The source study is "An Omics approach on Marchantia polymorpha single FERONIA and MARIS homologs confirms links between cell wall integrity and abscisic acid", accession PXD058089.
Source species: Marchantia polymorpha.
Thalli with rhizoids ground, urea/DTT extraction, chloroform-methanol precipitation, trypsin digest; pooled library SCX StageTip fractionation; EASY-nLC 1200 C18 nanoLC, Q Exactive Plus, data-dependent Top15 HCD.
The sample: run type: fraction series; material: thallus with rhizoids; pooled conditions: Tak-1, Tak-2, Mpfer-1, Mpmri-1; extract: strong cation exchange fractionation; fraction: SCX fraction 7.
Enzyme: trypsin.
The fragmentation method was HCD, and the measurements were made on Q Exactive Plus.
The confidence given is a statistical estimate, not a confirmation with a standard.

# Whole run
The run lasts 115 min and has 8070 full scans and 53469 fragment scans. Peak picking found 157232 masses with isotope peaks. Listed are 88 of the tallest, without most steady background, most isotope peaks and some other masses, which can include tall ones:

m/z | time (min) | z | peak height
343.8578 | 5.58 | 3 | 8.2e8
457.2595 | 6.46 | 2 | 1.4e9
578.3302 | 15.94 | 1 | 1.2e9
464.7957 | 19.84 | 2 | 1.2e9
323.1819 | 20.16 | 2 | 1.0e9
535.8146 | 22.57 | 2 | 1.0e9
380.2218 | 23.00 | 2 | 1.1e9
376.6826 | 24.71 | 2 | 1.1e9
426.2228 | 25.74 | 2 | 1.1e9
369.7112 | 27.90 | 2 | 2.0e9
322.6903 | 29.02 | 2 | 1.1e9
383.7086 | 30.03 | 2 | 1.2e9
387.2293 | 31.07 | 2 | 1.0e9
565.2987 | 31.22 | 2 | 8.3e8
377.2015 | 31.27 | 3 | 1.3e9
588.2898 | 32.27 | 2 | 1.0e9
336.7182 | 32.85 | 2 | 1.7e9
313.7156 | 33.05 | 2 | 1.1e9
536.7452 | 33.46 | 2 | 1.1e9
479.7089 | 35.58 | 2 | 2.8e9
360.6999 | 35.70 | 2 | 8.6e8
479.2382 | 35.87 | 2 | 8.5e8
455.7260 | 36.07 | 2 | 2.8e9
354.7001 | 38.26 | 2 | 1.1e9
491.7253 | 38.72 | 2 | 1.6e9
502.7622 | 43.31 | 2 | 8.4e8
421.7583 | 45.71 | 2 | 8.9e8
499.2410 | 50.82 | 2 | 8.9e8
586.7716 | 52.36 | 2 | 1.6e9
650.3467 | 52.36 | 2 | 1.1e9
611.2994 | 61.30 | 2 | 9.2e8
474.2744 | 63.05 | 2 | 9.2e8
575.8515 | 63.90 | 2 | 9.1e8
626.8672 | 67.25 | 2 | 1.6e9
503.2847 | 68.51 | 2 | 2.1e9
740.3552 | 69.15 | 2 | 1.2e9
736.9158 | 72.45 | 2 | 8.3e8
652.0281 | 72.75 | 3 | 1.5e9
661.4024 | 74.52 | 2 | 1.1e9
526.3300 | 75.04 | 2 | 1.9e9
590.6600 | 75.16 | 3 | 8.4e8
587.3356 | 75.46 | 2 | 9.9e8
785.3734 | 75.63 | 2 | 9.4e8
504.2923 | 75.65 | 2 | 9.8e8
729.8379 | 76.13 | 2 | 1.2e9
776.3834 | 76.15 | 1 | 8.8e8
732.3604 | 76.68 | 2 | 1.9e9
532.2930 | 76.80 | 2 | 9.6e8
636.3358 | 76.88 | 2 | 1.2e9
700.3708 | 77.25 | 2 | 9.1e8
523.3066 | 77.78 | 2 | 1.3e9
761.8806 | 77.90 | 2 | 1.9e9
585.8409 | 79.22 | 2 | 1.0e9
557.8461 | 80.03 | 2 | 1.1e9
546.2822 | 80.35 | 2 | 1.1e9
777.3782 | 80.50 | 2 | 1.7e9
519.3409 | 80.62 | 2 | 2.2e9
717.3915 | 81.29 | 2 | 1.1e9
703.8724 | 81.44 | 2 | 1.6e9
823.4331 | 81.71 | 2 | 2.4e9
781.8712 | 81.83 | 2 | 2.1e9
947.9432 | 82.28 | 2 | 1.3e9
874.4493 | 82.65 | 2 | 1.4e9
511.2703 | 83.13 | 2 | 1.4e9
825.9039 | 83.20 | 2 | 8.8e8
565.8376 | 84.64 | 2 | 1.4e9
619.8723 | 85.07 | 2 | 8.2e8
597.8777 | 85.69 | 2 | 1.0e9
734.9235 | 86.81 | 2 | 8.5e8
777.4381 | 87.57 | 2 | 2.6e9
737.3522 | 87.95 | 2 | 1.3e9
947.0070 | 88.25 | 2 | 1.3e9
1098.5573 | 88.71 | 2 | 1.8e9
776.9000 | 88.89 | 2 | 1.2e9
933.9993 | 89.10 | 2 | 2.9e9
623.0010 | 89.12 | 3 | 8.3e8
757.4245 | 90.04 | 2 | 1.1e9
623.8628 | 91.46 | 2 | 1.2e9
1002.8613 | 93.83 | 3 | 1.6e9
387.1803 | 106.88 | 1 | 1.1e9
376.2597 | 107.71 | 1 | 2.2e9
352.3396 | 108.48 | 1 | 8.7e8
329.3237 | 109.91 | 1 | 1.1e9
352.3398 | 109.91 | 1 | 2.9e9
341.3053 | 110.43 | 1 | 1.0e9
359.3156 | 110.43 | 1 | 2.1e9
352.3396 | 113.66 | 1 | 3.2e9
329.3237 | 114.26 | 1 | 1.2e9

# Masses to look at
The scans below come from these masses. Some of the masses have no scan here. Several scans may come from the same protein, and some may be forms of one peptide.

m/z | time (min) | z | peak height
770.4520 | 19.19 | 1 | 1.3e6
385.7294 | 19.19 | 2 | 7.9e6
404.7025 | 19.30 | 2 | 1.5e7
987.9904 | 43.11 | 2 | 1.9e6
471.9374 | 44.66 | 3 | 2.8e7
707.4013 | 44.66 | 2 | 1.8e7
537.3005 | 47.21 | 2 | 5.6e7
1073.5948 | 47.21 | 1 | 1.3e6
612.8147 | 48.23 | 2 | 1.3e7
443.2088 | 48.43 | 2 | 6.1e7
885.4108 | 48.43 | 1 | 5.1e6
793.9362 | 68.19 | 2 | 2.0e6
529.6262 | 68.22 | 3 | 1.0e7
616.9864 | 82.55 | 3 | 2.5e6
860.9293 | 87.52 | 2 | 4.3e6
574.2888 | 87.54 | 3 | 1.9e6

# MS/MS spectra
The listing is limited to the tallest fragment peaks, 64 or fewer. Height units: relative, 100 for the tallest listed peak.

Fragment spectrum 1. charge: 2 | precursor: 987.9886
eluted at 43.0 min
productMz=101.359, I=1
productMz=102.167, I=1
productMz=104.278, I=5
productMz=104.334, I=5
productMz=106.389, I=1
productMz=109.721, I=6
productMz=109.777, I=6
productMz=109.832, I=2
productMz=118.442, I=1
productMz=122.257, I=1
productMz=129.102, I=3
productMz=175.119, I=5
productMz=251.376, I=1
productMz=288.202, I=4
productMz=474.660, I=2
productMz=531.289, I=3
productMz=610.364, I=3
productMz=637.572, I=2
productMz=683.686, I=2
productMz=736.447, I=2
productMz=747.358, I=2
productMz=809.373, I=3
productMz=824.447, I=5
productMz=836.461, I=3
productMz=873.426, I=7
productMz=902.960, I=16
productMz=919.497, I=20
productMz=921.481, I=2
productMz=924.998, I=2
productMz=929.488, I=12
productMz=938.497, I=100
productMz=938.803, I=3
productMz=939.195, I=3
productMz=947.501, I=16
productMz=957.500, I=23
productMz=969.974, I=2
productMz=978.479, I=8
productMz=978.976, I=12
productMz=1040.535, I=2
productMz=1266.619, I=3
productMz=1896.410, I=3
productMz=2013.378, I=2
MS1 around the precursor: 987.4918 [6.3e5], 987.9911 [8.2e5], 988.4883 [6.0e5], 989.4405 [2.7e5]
Candidates: no peptide assigned

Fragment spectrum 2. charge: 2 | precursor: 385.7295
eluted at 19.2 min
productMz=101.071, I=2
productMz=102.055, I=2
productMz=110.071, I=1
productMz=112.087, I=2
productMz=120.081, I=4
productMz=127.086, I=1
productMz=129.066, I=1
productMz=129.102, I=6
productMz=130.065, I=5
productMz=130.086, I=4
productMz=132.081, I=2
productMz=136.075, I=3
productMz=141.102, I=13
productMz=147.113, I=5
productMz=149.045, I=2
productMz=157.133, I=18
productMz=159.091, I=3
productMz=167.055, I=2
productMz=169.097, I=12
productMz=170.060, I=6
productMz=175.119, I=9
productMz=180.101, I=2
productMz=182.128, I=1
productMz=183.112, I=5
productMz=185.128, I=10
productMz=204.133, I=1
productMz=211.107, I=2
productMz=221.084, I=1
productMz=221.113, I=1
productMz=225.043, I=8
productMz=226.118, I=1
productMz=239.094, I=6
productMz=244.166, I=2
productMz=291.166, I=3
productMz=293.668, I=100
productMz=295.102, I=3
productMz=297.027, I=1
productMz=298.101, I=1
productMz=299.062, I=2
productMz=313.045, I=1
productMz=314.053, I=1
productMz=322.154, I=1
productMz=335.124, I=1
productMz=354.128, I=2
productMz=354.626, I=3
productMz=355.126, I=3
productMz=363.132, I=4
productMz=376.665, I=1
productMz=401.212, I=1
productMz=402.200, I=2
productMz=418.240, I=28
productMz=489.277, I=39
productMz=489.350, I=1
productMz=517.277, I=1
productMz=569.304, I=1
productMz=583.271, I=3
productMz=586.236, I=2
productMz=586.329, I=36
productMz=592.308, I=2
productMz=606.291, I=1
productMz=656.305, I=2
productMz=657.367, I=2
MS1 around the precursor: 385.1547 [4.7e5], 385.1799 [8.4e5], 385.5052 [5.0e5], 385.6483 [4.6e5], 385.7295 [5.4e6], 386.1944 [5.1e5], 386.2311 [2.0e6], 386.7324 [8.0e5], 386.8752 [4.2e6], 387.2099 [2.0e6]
Candidates: {"LAPAGSVR": "confident"}
Peak identities: 101.071 int(AG-CO); 112.087 Imm-R-NH3; 129.066 int(AG); 141.102 int(AP-CO); 157.133 a(2)+; 169.097 int(AP); 175.119 y(1)+; 185.128 b(2)+; 226.118 int(PAG); 293.668 y(6)++; 401.212 y(4)-NH3+; 418.240 y(4)+; 489.277 y(5)+; 569.304 y(6)-NH3+; 586.329 y(6)+; 657.367 y(7)+

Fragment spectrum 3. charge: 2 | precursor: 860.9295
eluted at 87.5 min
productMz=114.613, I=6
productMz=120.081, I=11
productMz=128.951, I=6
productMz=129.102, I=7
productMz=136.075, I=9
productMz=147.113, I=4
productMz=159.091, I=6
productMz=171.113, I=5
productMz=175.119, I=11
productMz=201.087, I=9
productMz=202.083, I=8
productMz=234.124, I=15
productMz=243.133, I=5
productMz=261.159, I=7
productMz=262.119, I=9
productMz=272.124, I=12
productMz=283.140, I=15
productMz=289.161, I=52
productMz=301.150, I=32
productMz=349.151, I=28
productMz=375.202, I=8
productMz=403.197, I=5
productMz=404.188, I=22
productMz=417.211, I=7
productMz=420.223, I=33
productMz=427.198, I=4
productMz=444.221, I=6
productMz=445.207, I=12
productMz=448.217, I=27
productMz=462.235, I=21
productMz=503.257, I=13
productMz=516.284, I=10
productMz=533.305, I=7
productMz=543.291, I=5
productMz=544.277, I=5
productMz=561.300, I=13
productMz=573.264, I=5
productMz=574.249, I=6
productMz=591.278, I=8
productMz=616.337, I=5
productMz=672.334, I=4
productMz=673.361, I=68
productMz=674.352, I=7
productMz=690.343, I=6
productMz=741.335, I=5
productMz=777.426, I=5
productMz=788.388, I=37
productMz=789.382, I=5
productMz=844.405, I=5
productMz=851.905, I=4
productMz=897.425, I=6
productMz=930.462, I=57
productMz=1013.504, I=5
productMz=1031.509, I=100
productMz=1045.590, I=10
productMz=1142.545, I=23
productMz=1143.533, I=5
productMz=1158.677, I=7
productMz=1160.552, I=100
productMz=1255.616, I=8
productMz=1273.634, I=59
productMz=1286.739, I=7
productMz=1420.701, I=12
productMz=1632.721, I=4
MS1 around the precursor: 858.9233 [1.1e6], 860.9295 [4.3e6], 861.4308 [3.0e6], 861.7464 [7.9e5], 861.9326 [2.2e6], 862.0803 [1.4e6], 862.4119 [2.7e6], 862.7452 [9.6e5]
Candidates: {"VSNFLETAADGLVDGGR": "confident"}
Peak identities: 120.081 Imm-F; 171.113 int(GL); 175.119 y(1)+; 202.083 int(SN); 234.124 int(NF-CO); 243.133 int(LE); 261.159 int(FL); 262.119 int(NF); 272.124 int(VDG); 283.140 b(3)-H2O+; 289.161 y(3)+; 301.150 b(3)+; 349.151 int(SNF); 375.202 int(NFL); 404.188 y(4)+; 420.223 a(4)+; 448.217 b(4)+; 462.235 int(SNFL); 503.257 y(5)+; 533.305 a(5)+; 543.291 b(5)-H2O+; 544.277 b(5)-NH3+; 561.300 b(5)+; 616.337 y(6)+; 672.334 b(6)-H2O+; 673.361 y(7)+; 690.343 b(6)+; 788.388 y(8)+; 930.462 y(10)+; 1013.504 y(11)-H2O+; 1031.509 y(11)+; 1142.545 y(12)-H2O+; 1143.533 y(12)-NH3+; 1160.552 y(12)+; 1255.616 y(13)-H2O+; 1273.634 y(13)+; 1420.701 y(14)+

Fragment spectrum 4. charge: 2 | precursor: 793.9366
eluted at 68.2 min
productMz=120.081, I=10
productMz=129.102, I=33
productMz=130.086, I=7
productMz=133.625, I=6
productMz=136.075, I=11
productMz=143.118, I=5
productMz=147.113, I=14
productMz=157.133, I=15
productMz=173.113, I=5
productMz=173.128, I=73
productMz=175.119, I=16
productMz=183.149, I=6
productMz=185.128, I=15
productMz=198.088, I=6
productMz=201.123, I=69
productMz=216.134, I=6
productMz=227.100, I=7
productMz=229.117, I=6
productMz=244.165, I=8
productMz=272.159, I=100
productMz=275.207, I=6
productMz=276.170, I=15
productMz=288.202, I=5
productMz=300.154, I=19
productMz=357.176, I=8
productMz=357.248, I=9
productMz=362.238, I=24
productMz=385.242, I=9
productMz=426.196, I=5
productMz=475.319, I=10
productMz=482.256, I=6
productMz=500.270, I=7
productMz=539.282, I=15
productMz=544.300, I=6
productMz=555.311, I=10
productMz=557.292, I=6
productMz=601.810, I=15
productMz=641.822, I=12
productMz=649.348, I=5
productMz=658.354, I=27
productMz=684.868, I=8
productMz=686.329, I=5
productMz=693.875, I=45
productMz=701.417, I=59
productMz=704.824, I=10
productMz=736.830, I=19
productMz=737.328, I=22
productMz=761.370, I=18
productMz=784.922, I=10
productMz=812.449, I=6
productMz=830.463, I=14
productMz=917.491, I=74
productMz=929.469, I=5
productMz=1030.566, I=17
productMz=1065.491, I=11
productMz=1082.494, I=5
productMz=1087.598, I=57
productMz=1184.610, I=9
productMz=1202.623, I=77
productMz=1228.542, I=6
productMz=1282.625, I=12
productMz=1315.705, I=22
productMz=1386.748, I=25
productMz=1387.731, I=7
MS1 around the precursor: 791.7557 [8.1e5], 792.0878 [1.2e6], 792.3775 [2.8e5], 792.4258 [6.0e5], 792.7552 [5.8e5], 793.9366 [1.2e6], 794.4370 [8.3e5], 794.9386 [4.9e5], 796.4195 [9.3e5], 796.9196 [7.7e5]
Candidates: {"SIALDGLSEPEISKK": "confident"}
Peak identities: 129.102 y(1)-H2O+; 130.086 y(1)-NH3+; 147.113 y(1)+; 157.133 int(IA-CO); 173.128 a(2)+; 185.128 int(IA); 201.123 b(2)+; 216.134 int(SK); 227.100 int(EP); 229.117 int(LD); 244.165 a(3)+; 272.159 b(3)+; 275.207 y(2)+; 300.154 int(ALD); 357.176 int(ALDG); 357.248 a(4)+; 362.238 y(3)+; 385.242 b(4)+; 475.319 y(4)+; 482.256 b(5)-H2O+; 500.270 b(5)+; 539.282 b(6)-H2O+; 544.300 y(10)++; 555.311 int(PEISK); 557.292 b(6)+; 601.810 y(11)++; 649.348 y(12)-H2O++; 658.354 y(12)++; 684.868 y(13)-H2O++; 693.875 y(13)++; 701.417 y(6)+; 784.922 precursor-H2O++; 812.449 y(7)-H2O+; 830.463 y(7)+; 917.491 y(8)+; 1030.566 y(9)+; 1087.598 y(10)+; 1184.610 y(11)-H2O+; 1202.623 y(11)+; 1315.705 y(12)+; 1386.748 y(13)+

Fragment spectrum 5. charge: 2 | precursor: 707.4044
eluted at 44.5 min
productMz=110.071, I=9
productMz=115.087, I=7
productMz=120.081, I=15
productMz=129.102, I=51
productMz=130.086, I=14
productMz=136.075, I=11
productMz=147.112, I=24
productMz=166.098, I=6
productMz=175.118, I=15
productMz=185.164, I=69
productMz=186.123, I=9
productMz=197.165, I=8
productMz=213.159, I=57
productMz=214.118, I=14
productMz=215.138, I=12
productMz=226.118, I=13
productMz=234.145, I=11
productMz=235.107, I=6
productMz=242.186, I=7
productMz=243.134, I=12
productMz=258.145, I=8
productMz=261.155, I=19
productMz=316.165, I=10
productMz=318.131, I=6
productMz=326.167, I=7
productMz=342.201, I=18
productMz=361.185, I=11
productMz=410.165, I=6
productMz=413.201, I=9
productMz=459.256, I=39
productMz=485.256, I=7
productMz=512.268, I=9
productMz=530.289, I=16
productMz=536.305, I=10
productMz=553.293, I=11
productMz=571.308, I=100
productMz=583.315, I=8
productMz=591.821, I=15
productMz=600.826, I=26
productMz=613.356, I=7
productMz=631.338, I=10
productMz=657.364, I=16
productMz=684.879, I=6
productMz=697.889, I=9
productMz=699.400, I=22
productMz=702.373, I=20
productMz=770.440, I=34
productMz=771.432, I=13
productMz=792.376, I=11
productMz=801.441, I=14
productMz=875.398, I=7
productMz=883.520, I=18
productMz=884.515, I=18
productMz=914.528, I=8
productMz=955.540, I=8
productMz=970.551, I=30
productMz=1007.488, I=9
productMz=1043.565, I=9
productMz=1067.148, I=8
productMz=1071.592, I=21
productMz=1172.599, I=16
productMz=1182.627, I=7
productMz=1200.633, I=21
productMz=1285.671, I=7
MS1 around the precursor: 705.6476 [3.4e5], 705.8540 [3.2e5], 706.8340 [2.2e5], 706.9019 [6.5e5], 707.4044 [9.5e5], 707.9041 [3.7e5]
Candidates: {"KLEELVATAPQSK": "confident"}
Peak identities: 129.102 y(1)-H2O+; 130.086 y(1)-NH3+; 147.112 y(1)+; 234.145 y(2)+; 242.186 b(2)+; 459.256 y(4)+; 485.256 int(LEEL); 530.289 y(5)+; 613.356 b(5)+; 631.338 y(6)+; 702.373 y(7)+; 801.441 y(8)+; 884.515 b(8)+; 914.528 y(9)+; 955.540 b(9)+; 1043.565 y(10)+; 1172.599 y(11)+
Likely co-fragmented peptide: VLETSLAKPPTEK (2+), giving 213.159 b(2)+; 342.201 b(3)+; 571.308 y(5)+; 699.400 y(6)+; 770.440 y(7)+; 883.520 y(8)+; 970.551 y(9)+

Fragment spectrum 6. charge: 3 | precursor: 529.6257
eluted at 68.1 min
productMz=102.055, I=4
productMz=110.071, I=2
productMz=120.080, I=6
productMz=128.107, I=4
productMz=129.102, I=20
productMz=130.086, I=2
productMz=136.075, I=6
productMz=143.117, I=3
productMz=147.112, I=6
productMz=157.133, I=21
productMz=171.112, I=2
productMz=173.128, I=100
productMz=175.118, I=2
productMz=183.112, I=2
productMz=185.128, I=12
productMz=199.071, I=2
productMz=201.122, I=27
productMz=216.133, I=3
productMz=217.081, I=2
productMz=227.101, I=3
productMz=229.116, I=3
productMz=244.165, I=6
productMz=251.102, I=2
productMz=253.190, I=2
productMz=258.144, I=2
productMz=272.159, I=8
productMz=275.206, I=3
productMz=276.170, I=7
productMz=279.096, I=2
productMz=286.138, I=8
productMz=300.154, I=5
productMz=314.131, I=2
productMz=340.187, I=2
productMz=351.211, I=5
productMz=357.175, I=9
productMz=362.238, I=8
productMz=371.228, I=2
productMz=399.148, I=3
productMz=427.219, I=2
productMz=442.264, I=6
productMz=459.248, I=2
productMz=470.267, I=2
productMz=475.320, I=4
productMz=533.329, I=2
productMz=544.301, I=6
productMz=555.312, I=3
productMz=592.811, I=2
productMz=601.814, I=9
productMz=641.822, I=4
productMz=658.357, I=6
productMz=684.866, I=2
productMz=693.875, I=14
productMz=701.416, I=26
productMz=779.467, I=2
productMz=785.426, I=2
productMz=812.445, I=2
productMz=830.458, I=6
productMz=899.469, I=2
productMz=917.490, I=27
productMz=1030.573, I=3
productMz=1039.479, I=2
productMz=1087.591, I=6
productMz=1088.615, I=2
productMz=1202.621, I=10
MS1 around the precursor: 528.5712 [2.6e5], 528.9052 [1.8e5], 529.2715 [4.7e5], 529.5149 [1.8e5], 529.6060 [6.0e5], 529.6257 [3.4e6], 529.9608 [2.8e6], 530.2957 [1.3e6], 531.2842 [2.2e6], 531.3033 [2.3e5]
Same neutral mass as scan 4, at another charge and at about the same time. Recurring here: that scan's y(8)+, y(9)+, y(10)+, y(10)++, y(11)+, y(11)++, y(12)++ and y(13)++.
Candidates: {"SIALDGLSEPEISKK": "confident"}
Peak identities: 102.055 Imm-E; 129.102 y(1)-H2O+; 130.086 y(1)-NH3+; 143.117 int(GL-CO); 147.112 y(1)+; 157.133 int(IA-CO); 171.112 int(GL); 173.128 a(2)+; 183.112 b(2)-H2O+; 185.128 int(IA); 199.071 int(SE-H2O); 201.122 b(2)+; 216.133 int(SK); 217.081 int(SE); 227.101 int(EP); 229.116 int(LD); 244.165 a(3)+; 258.144 int(GLS); 272.159 b(3)+; 275.206 y(2)+; 286.138 int(LDG); 300.154 int(ALD); 314.131 int(SEP); 340.187 int(PEI); 351.211 y(6)++; 357.175 int(ALDG); 362.238 y(3)+; 427.219 int(LSEP); 459.248 y(8)++; 475.320 y(4)+; 544.301 y(10)++; 555.312 int(PEISK); 592.811 y(11)-H2O++; 601.814 y(11)++; 658.357 y(12)++; 684.866 y(13)-H2O++; 693.875 y(13)++; 701.416 y(6)+; 812.445 y(7)-H2O+; 830.458 y(7)+; 917.490 y(8)+; 1030.573 y(9)+; 1087.591 y(10)+; 1202.621 y(11)+

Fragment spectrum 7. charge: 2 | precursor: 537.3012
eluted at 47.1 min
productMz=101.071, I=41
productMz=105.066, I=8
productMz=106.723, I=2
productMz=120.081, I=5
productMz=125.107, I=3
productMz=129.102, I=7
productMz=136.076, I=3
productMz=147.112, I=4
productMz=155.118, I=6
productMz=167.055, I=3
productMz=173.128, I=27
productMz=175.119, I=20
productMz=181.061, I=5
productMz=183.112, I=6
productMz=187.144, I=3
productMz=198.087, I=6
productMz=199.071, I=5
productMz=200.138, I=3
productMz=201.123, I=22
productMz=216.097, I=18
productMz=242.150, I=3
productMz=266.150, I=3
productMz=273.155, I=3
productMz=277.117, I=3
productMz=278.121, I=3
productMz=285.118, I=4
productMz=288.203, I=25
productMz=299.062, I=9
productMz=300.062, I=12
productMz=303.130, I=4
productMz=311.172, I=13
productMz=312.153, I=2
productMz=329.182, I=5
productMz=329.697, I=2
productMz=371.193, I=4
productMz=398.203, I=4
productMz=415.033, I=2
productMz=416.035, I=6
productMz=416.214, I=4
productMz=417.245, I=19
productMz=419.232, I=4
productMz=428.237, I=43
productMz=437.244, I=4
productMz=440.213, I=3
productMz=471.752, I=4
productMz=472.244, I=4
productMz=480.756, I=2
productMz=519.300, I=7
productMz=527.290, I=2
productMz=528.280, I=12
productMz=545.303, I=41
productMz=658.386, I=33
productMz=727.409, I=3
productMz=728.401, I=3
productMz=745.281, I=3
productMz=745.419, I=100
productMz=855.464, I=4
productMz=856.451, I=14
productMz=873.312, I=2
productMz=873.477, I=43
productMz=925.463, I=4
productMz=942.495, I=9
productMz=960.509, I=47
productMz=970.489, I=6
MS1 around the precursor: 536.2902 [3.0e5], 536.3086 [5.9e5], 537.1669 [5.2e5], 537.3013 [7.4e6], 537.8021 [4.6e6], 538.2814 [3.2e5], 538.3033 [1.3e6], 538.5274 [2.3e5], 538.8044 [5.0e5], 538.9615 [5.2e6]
Candidates: {"LSQSLQELR": "confident"}
Peak identities: 101.071 Imm-Q; 173.128 a(2)+; 175.119 y(1)+; 183.112 b(2)-H2O+; 198.087 int(SQ-H2O); 201.123 b(2)+; 216.097 int(SQ); 242.150 int(LQ); 273.155 y(4)++; 285.118 int(SQS-H2O); 288.203 y(2)+; 303.130 int(SQS); 311.172 b(3)-H2O+; 312.153 b(3)-NH3+; 329.182 b(3)+; 329.697 y(5)++; 371.193 int(LQE); 398.203 b(4)-H2O+; 416.214 b(4)+; 417.245 y(3)+; 428.237 y(7)-H2O++; 437.244 y(7)++; 471.752 y(8)-H2O++; 472.244 y(8)-NH3++; 480.756 y(8)++; 527.290 y(4)-H2O+; 528.280 y(4)-NH3+; 545.303 y(4)+; 658.386 y(5)+; 727.409 y(6)-H2O+; 745.419 y(6)+; 855.464 y(7)-H2O+; 856.451 y(7)-NH3+; 873.477 y(7)+; 942.495 y(8)-H2O+; 960.509 y(8)+

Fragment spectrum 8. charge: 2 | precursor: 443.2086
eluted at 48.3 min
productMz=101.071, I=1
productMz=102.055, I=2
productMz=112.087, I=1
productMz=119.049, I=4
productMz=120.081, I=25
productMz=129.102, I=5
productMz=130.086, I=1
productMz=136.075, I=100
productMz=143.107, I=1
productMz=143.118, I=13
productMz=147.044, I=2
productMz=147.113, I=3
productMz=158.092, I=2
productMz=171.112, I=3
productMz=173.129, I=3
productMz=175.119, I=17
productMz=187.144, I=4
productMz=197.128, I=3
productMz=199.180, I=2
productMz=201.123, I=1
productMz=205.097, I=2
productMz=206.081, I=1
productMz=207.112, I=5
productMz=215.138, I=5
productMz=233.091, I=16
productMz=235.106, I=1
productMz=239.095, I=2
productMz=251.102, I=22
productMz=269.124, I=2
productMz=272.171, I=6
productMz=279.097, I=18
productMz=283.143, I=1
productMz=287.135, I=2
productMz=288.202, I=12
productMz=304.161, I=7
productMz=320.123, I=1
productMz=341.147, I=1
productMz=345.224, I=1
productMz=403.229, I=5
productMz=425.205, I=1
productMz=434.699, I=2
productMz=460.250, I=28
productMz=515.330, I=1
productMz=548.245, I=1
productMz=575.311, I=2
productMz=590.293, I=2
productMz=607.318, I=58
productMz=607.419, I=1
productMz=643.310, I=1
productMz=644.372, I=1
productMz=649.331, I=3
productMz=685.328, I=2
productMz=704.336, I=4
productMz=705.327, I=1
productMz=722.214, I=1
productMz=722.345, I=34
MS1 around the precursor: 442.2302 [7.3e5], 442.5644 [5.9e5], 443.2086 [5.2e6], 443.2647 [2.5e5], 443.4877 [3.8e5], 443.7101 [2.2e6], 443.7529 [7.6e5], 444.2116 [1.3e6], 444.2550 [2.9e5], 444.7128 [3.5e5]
Candidates: {"YDFGVER": "confident"}
Peak identities: 102.055 Imm-E; 112.087 Imm-R-NH3; 120.081 Imm-F; 136.075 Imm-Y; 158.092 y(1)-NH3+; 175.119 y(1)+; 205.097 int(FG); 251.102 a(2)+; 279.097 b(2)+; 287.135 y(2)-NH3+; 304.161 y(2)+; 320.123 int(DFG); 403.229 y(3)+; 434.699 precursor-NH3++; 460.250 y(4)+; 590.293 y(5)-NH3+; 607.318 y(5)+; 704.336 y(6)-H2O+; 722.345 y(6)+

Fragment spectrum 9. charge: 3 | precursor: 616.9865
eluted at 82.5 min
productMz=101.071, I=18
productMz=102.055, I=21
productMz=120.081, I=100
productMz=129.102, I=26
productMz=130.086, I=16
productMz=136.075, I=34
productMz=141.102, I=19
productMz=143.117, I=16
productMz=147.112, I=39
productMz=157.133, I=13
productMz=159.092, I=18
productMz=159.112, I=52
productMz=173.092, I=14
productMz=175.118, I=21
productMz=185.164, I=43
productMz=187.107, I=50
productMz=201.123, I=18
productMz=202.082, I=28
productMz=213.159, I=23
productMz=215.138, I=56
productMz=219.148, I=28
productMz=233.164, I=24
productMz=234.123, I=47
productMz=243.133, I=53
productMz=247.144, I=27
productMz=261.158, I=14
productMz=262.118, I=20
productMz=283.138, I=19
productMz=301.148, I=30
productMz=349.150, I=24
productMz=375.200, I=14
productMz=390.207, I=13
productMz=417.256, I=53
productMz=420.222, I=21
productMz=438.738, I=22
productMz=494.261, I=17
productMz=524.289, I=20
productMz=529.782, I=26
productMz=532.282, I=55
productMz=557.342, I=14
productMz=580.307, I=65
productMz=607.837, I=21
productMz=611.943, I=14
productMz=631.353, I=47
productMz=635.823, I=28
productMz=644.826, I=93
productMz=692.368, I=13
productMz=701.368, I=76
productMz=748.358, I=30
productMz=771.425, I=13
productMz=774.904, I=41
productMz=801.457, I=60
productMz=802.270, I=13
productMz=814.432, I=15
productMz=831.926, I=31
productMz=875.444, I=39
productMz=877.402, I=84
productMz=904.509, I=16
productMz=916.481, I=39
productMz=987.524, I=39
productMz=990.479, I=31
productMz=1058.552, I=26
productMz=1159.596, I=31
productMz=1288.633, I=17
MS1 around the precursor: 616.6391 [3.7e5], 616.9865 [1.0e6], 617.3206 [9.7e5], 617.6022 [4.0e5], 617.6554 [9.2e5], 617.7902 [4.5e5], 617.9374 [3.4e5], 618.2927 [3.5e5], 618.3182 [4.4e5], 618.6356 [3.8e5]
Compared with scan 3, the neutral mass is about 128.09 Da heavier. The peaks in common include that scan's b(3)+. Shifted by that mass: that scan's y(3)+ to 417.256 (y(4)+ here), y(4)+ to 532.282 (y(5)+ here), y(5)+ to 631.353 (y(6)+ here), y(7)+ to 801.457 (y(8)+ here), y(8)+ to 916.481 (y(9)+ here).
Candidates: {"VSNFLETAADGLVDGGRK": "confident"}
Peak identities: 102.055 Imm-E; 120.081 Imm-F; 129.102 y(1)-H2O+; 130.086 y(1)-NH3+; 147.112 y(1)+; 159.112 a(2)+; 173.092 int(TA); 185.164 int(LV-CO); 187.107 b(2)+; 202.082 int(SN); 213.159 int(LV); 215.138 int(LE-CO); 233.164 int(FL-CO); 234.123 int(NF-CO); 243.133 int(LE); 261.158 int(FL); 262.118 int(NF); 283.138 b(3)-H2O+; 301.148 b(3)+; 349.150 int(SNF); 375.200 int(NFL); 417.256 y(4)+; 494.261 y(10)++; 529.782 y(11)++; 532.282 y(5)+; 580.307 y(12)++; 631.353 y(6)+; 635.823 y(13)-H2O++; 644.826 y(13)++; 692.368 y(14)-H2O++; 701.368 y(14)++; 774.904 y(15)++; 801.457 y(8)+; 831.926 y(16)++; 875.444 y(17)++; 916.481 y(9)+; 987.524 y(10)+; 1058.552 y(11)+; 1159.596 y(12)+; 1288.633 y(13)+

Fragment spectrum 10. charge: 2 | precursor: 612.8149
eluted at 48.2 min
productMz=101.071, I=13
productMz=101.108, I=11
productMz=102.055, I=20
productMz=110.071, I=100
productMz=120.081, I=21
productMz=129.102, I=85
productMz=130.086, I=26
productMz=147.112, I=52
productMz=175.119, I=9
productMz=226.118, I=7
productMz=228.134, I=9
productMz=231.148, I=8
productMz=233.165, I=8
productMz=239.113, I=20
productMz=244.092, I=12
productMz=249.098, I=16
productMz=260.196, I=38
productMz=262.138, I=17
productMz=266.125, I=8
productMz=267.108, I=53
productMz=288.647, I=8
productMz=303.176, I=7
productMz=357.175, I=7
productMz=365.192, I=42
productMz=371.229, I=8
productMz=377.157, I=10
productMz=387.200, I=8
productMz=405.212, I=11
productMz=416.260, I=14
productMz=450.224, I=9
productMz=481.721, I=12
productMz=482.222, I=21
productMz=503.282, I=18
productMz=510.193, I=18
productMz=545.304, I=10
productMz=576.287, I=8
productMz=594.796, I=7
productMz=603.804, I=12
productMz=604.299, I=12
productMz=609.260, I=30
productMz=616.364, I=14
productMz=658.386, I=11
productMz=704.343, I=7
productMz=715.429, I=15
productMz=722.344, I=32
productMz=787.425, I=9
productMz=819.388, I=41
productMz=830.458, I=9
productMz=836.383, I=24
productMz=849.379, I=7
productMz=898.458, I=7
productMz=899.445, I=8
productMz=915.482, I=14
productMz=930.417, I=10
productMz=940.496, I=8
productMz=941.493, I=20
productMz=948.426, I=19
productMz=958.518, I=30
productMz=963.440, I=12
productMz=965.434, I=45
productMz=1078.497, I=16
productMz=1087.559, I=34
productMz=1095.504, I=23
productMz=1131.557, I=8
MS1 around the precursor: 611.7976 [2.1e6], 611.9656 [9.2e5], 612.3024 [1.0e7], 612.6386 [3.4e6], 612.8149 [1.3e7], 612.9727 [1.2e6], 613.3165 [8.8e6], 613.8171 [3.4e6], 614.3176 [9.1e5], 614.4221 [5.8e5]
Candidates: {"HEQDVLNELK": "confident"}
Peak identities: 101.071 Imm-Q; 101.108 Imm-K; 102.055 Imm-E; 110.071 Imm-H; 129.102 y(1)-H2O+; 130.086 y(1)-NH3+; 147.112 y(1)+; 228.134 int(LN); 239.113 a(2)+; 244.092 int(QD); 249.098 b(2)-H2O+; 260.196 y(2)+; 267.108 b(2)+; 357.175 int(LNE); 371.229 y(3)-H2O+; 377.157 b(3)-H2O+; 503.282 y(4)+; 510.193 b(4)+; 603.804 precursor-H2O++; 604.299 precursor-NH3++; 609.260 b(5)+; 616.364 y(5)+; 715.429 y(6)+; 722.344 b(6)+; 830.458 y(7)+; 836.383 b(7)+; 941.493 y(8)-NH3+; 958.518 y(8)+; 965.434 b(8)+; 1087.559 y(9)+

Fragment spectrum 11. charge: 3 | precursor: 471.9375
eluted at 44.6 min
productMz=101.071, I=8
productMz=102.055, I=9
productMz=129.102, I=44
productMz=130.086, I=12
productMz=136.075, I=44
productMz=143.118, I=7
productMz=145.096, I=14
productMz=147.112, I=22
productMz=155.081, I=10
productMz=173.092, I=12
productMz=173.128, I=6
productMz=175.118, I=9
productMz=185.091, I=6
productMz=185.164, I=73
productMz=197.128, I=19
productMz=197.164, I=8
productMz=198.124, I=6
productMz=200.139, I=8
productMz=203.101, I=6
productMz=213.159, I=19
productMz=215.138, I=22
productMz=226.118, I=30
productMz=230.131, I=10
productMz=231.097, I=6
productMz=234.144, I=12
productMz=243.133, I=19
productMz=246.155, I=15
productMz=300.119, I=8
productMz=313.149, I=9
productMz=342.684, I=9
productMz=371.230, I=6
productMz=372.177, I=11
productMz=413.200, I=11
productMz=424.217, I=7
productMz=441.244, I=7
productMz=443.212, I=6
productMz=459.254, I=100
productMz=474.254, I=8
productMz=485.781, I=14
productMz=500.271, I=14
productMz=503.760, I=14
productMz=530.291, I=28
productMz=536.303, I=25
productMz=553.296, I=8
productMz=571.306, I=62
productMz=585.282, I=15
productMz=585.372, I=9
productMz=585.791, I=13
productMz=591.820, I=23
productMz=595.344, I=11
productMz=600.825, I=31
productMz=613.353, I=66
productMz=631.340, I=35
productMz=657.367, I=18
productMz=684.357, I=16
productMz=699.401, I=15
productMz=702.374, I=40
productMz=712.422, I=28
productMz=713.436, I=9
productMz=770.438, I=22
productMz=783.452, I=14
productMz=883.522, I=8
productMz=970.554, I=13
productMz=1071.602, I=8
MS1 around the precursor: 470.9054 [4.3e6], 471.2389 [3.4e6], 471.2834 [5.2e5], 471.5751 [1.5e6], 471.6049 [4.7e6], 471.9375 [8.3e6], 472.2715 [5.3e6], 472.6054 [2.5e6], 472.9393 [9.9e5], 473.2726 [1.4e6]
Same neutral mass as scan 5, at another charge and at about the same time. Recurring here: scan 5's b(5)+, y(1)+, y(2)+, y(4)+, y(5)+, y(6)+ and y(7)+.
Candidates: {"KLEELVATAPQSK": "confident"}
Peak identities: 101.071 Imm-Q; 102.055 Imm-E; 129.102 y(1)-H2O+; 130.086 y(1)-NH3+; 147.112 y(1)+; 173.092 y(3)-NH3++; 230.131 y(4)++; 234.144 y(2)+; 313.149 int(PQS); 342.684 y(7)-H2O++; 371.230 b(3)+; 372.177 int(LEE); 441.244 y(4)-H2O+; 459.254 y(4)+; 500.271 b(4)+; 530.291 y(5)+; 595.344 b(5)-H2O+; 613.353 b(5)+; 631.340 y(6)+; 702.374 y(7)+; 712.422 b(6)+; 783.452 b(7)+

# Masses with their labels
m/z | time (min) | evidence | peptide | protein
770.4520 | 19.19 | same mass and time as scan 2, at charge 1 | LAPAGSVR | Methyltransferase (A0A176WLD1)
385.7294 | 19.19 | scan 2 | LAPAGSVR | Methyltransferase (A0A176WLD1)
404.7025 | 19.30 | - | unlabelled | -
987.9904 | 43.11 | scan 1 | unlabelled | -
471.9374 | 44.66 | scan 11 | KLEELVATAPQSK | Ribosomal protein/NADH dehydrogenase domain-containing protein (A0A176W6M3)
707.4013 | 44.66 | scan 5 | KLEELVATAPQSK | Ribosomal protein/NADH dehydrogenase domain-containing protein (A0A176W6M3)
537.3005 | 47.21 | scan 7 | LSQSLQELR | Ribosomal protein/NADH dehydrogenase domain-containing protein (A0A176W6M3)
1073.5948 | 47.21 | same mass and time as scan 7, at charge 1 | LSQSLQELR | Ribosomal protein/NADH dehydrogenase domain-containing protein (A0A176W6M3)
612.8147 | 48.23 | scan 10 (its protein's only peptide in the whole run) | HEQDVLNELK | Uncharacterized protein (A0AAF6BXX3) (rests on one peptide)
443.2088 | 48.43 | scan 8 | YDFGVER | Ribosomal protein/NADH dehydrogenase domain-containing protein (A0A176W6M3)
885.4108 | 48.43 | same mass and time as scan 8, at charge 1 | YDFGVER | Ribosomal protein/NADH dehydrogenase domain-containing protein (A0A176W6M3)
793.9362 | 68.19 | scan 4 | SIALDGLSEPEISKK | Ribosomal protein/NADH dehydrogenase domain-containing protein (A0A176W6M3)
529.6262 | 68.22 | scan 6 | SIALDGLSEPEISKK | Ribosomal protein/NADH dehydrogenase domain-containing protein (A0A176W6M3)
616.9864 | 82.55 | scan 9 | VSNFLETAADGLVDGGRK | Methyltransferase (A0A176WLD1)
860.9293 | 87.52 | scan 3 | VSNFLETAADGLVDGGR | Methyltransferase (A0A176WLD1)
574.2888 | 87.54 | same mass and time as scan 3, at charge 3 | VSNFLETAADGLVDGGR | Methyltransferase (A0A176WLD1)

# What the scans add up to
- Scans 2, 3 and 9: 3 peptides of Methyltransferase (AXG93_3005s1130, A0A176WLD1). These scans cover residues 299-324 of its 340 residues.
- Scans 4, 5, 6, 7, 8 and 11: 4 peptides of Ribosomal protein/NADH dehydrogenase domain-containing protein (AXG93_2167s1050, A0A176W6M3). These scans cover residues 7-15 and 64-97 of its 102 residues.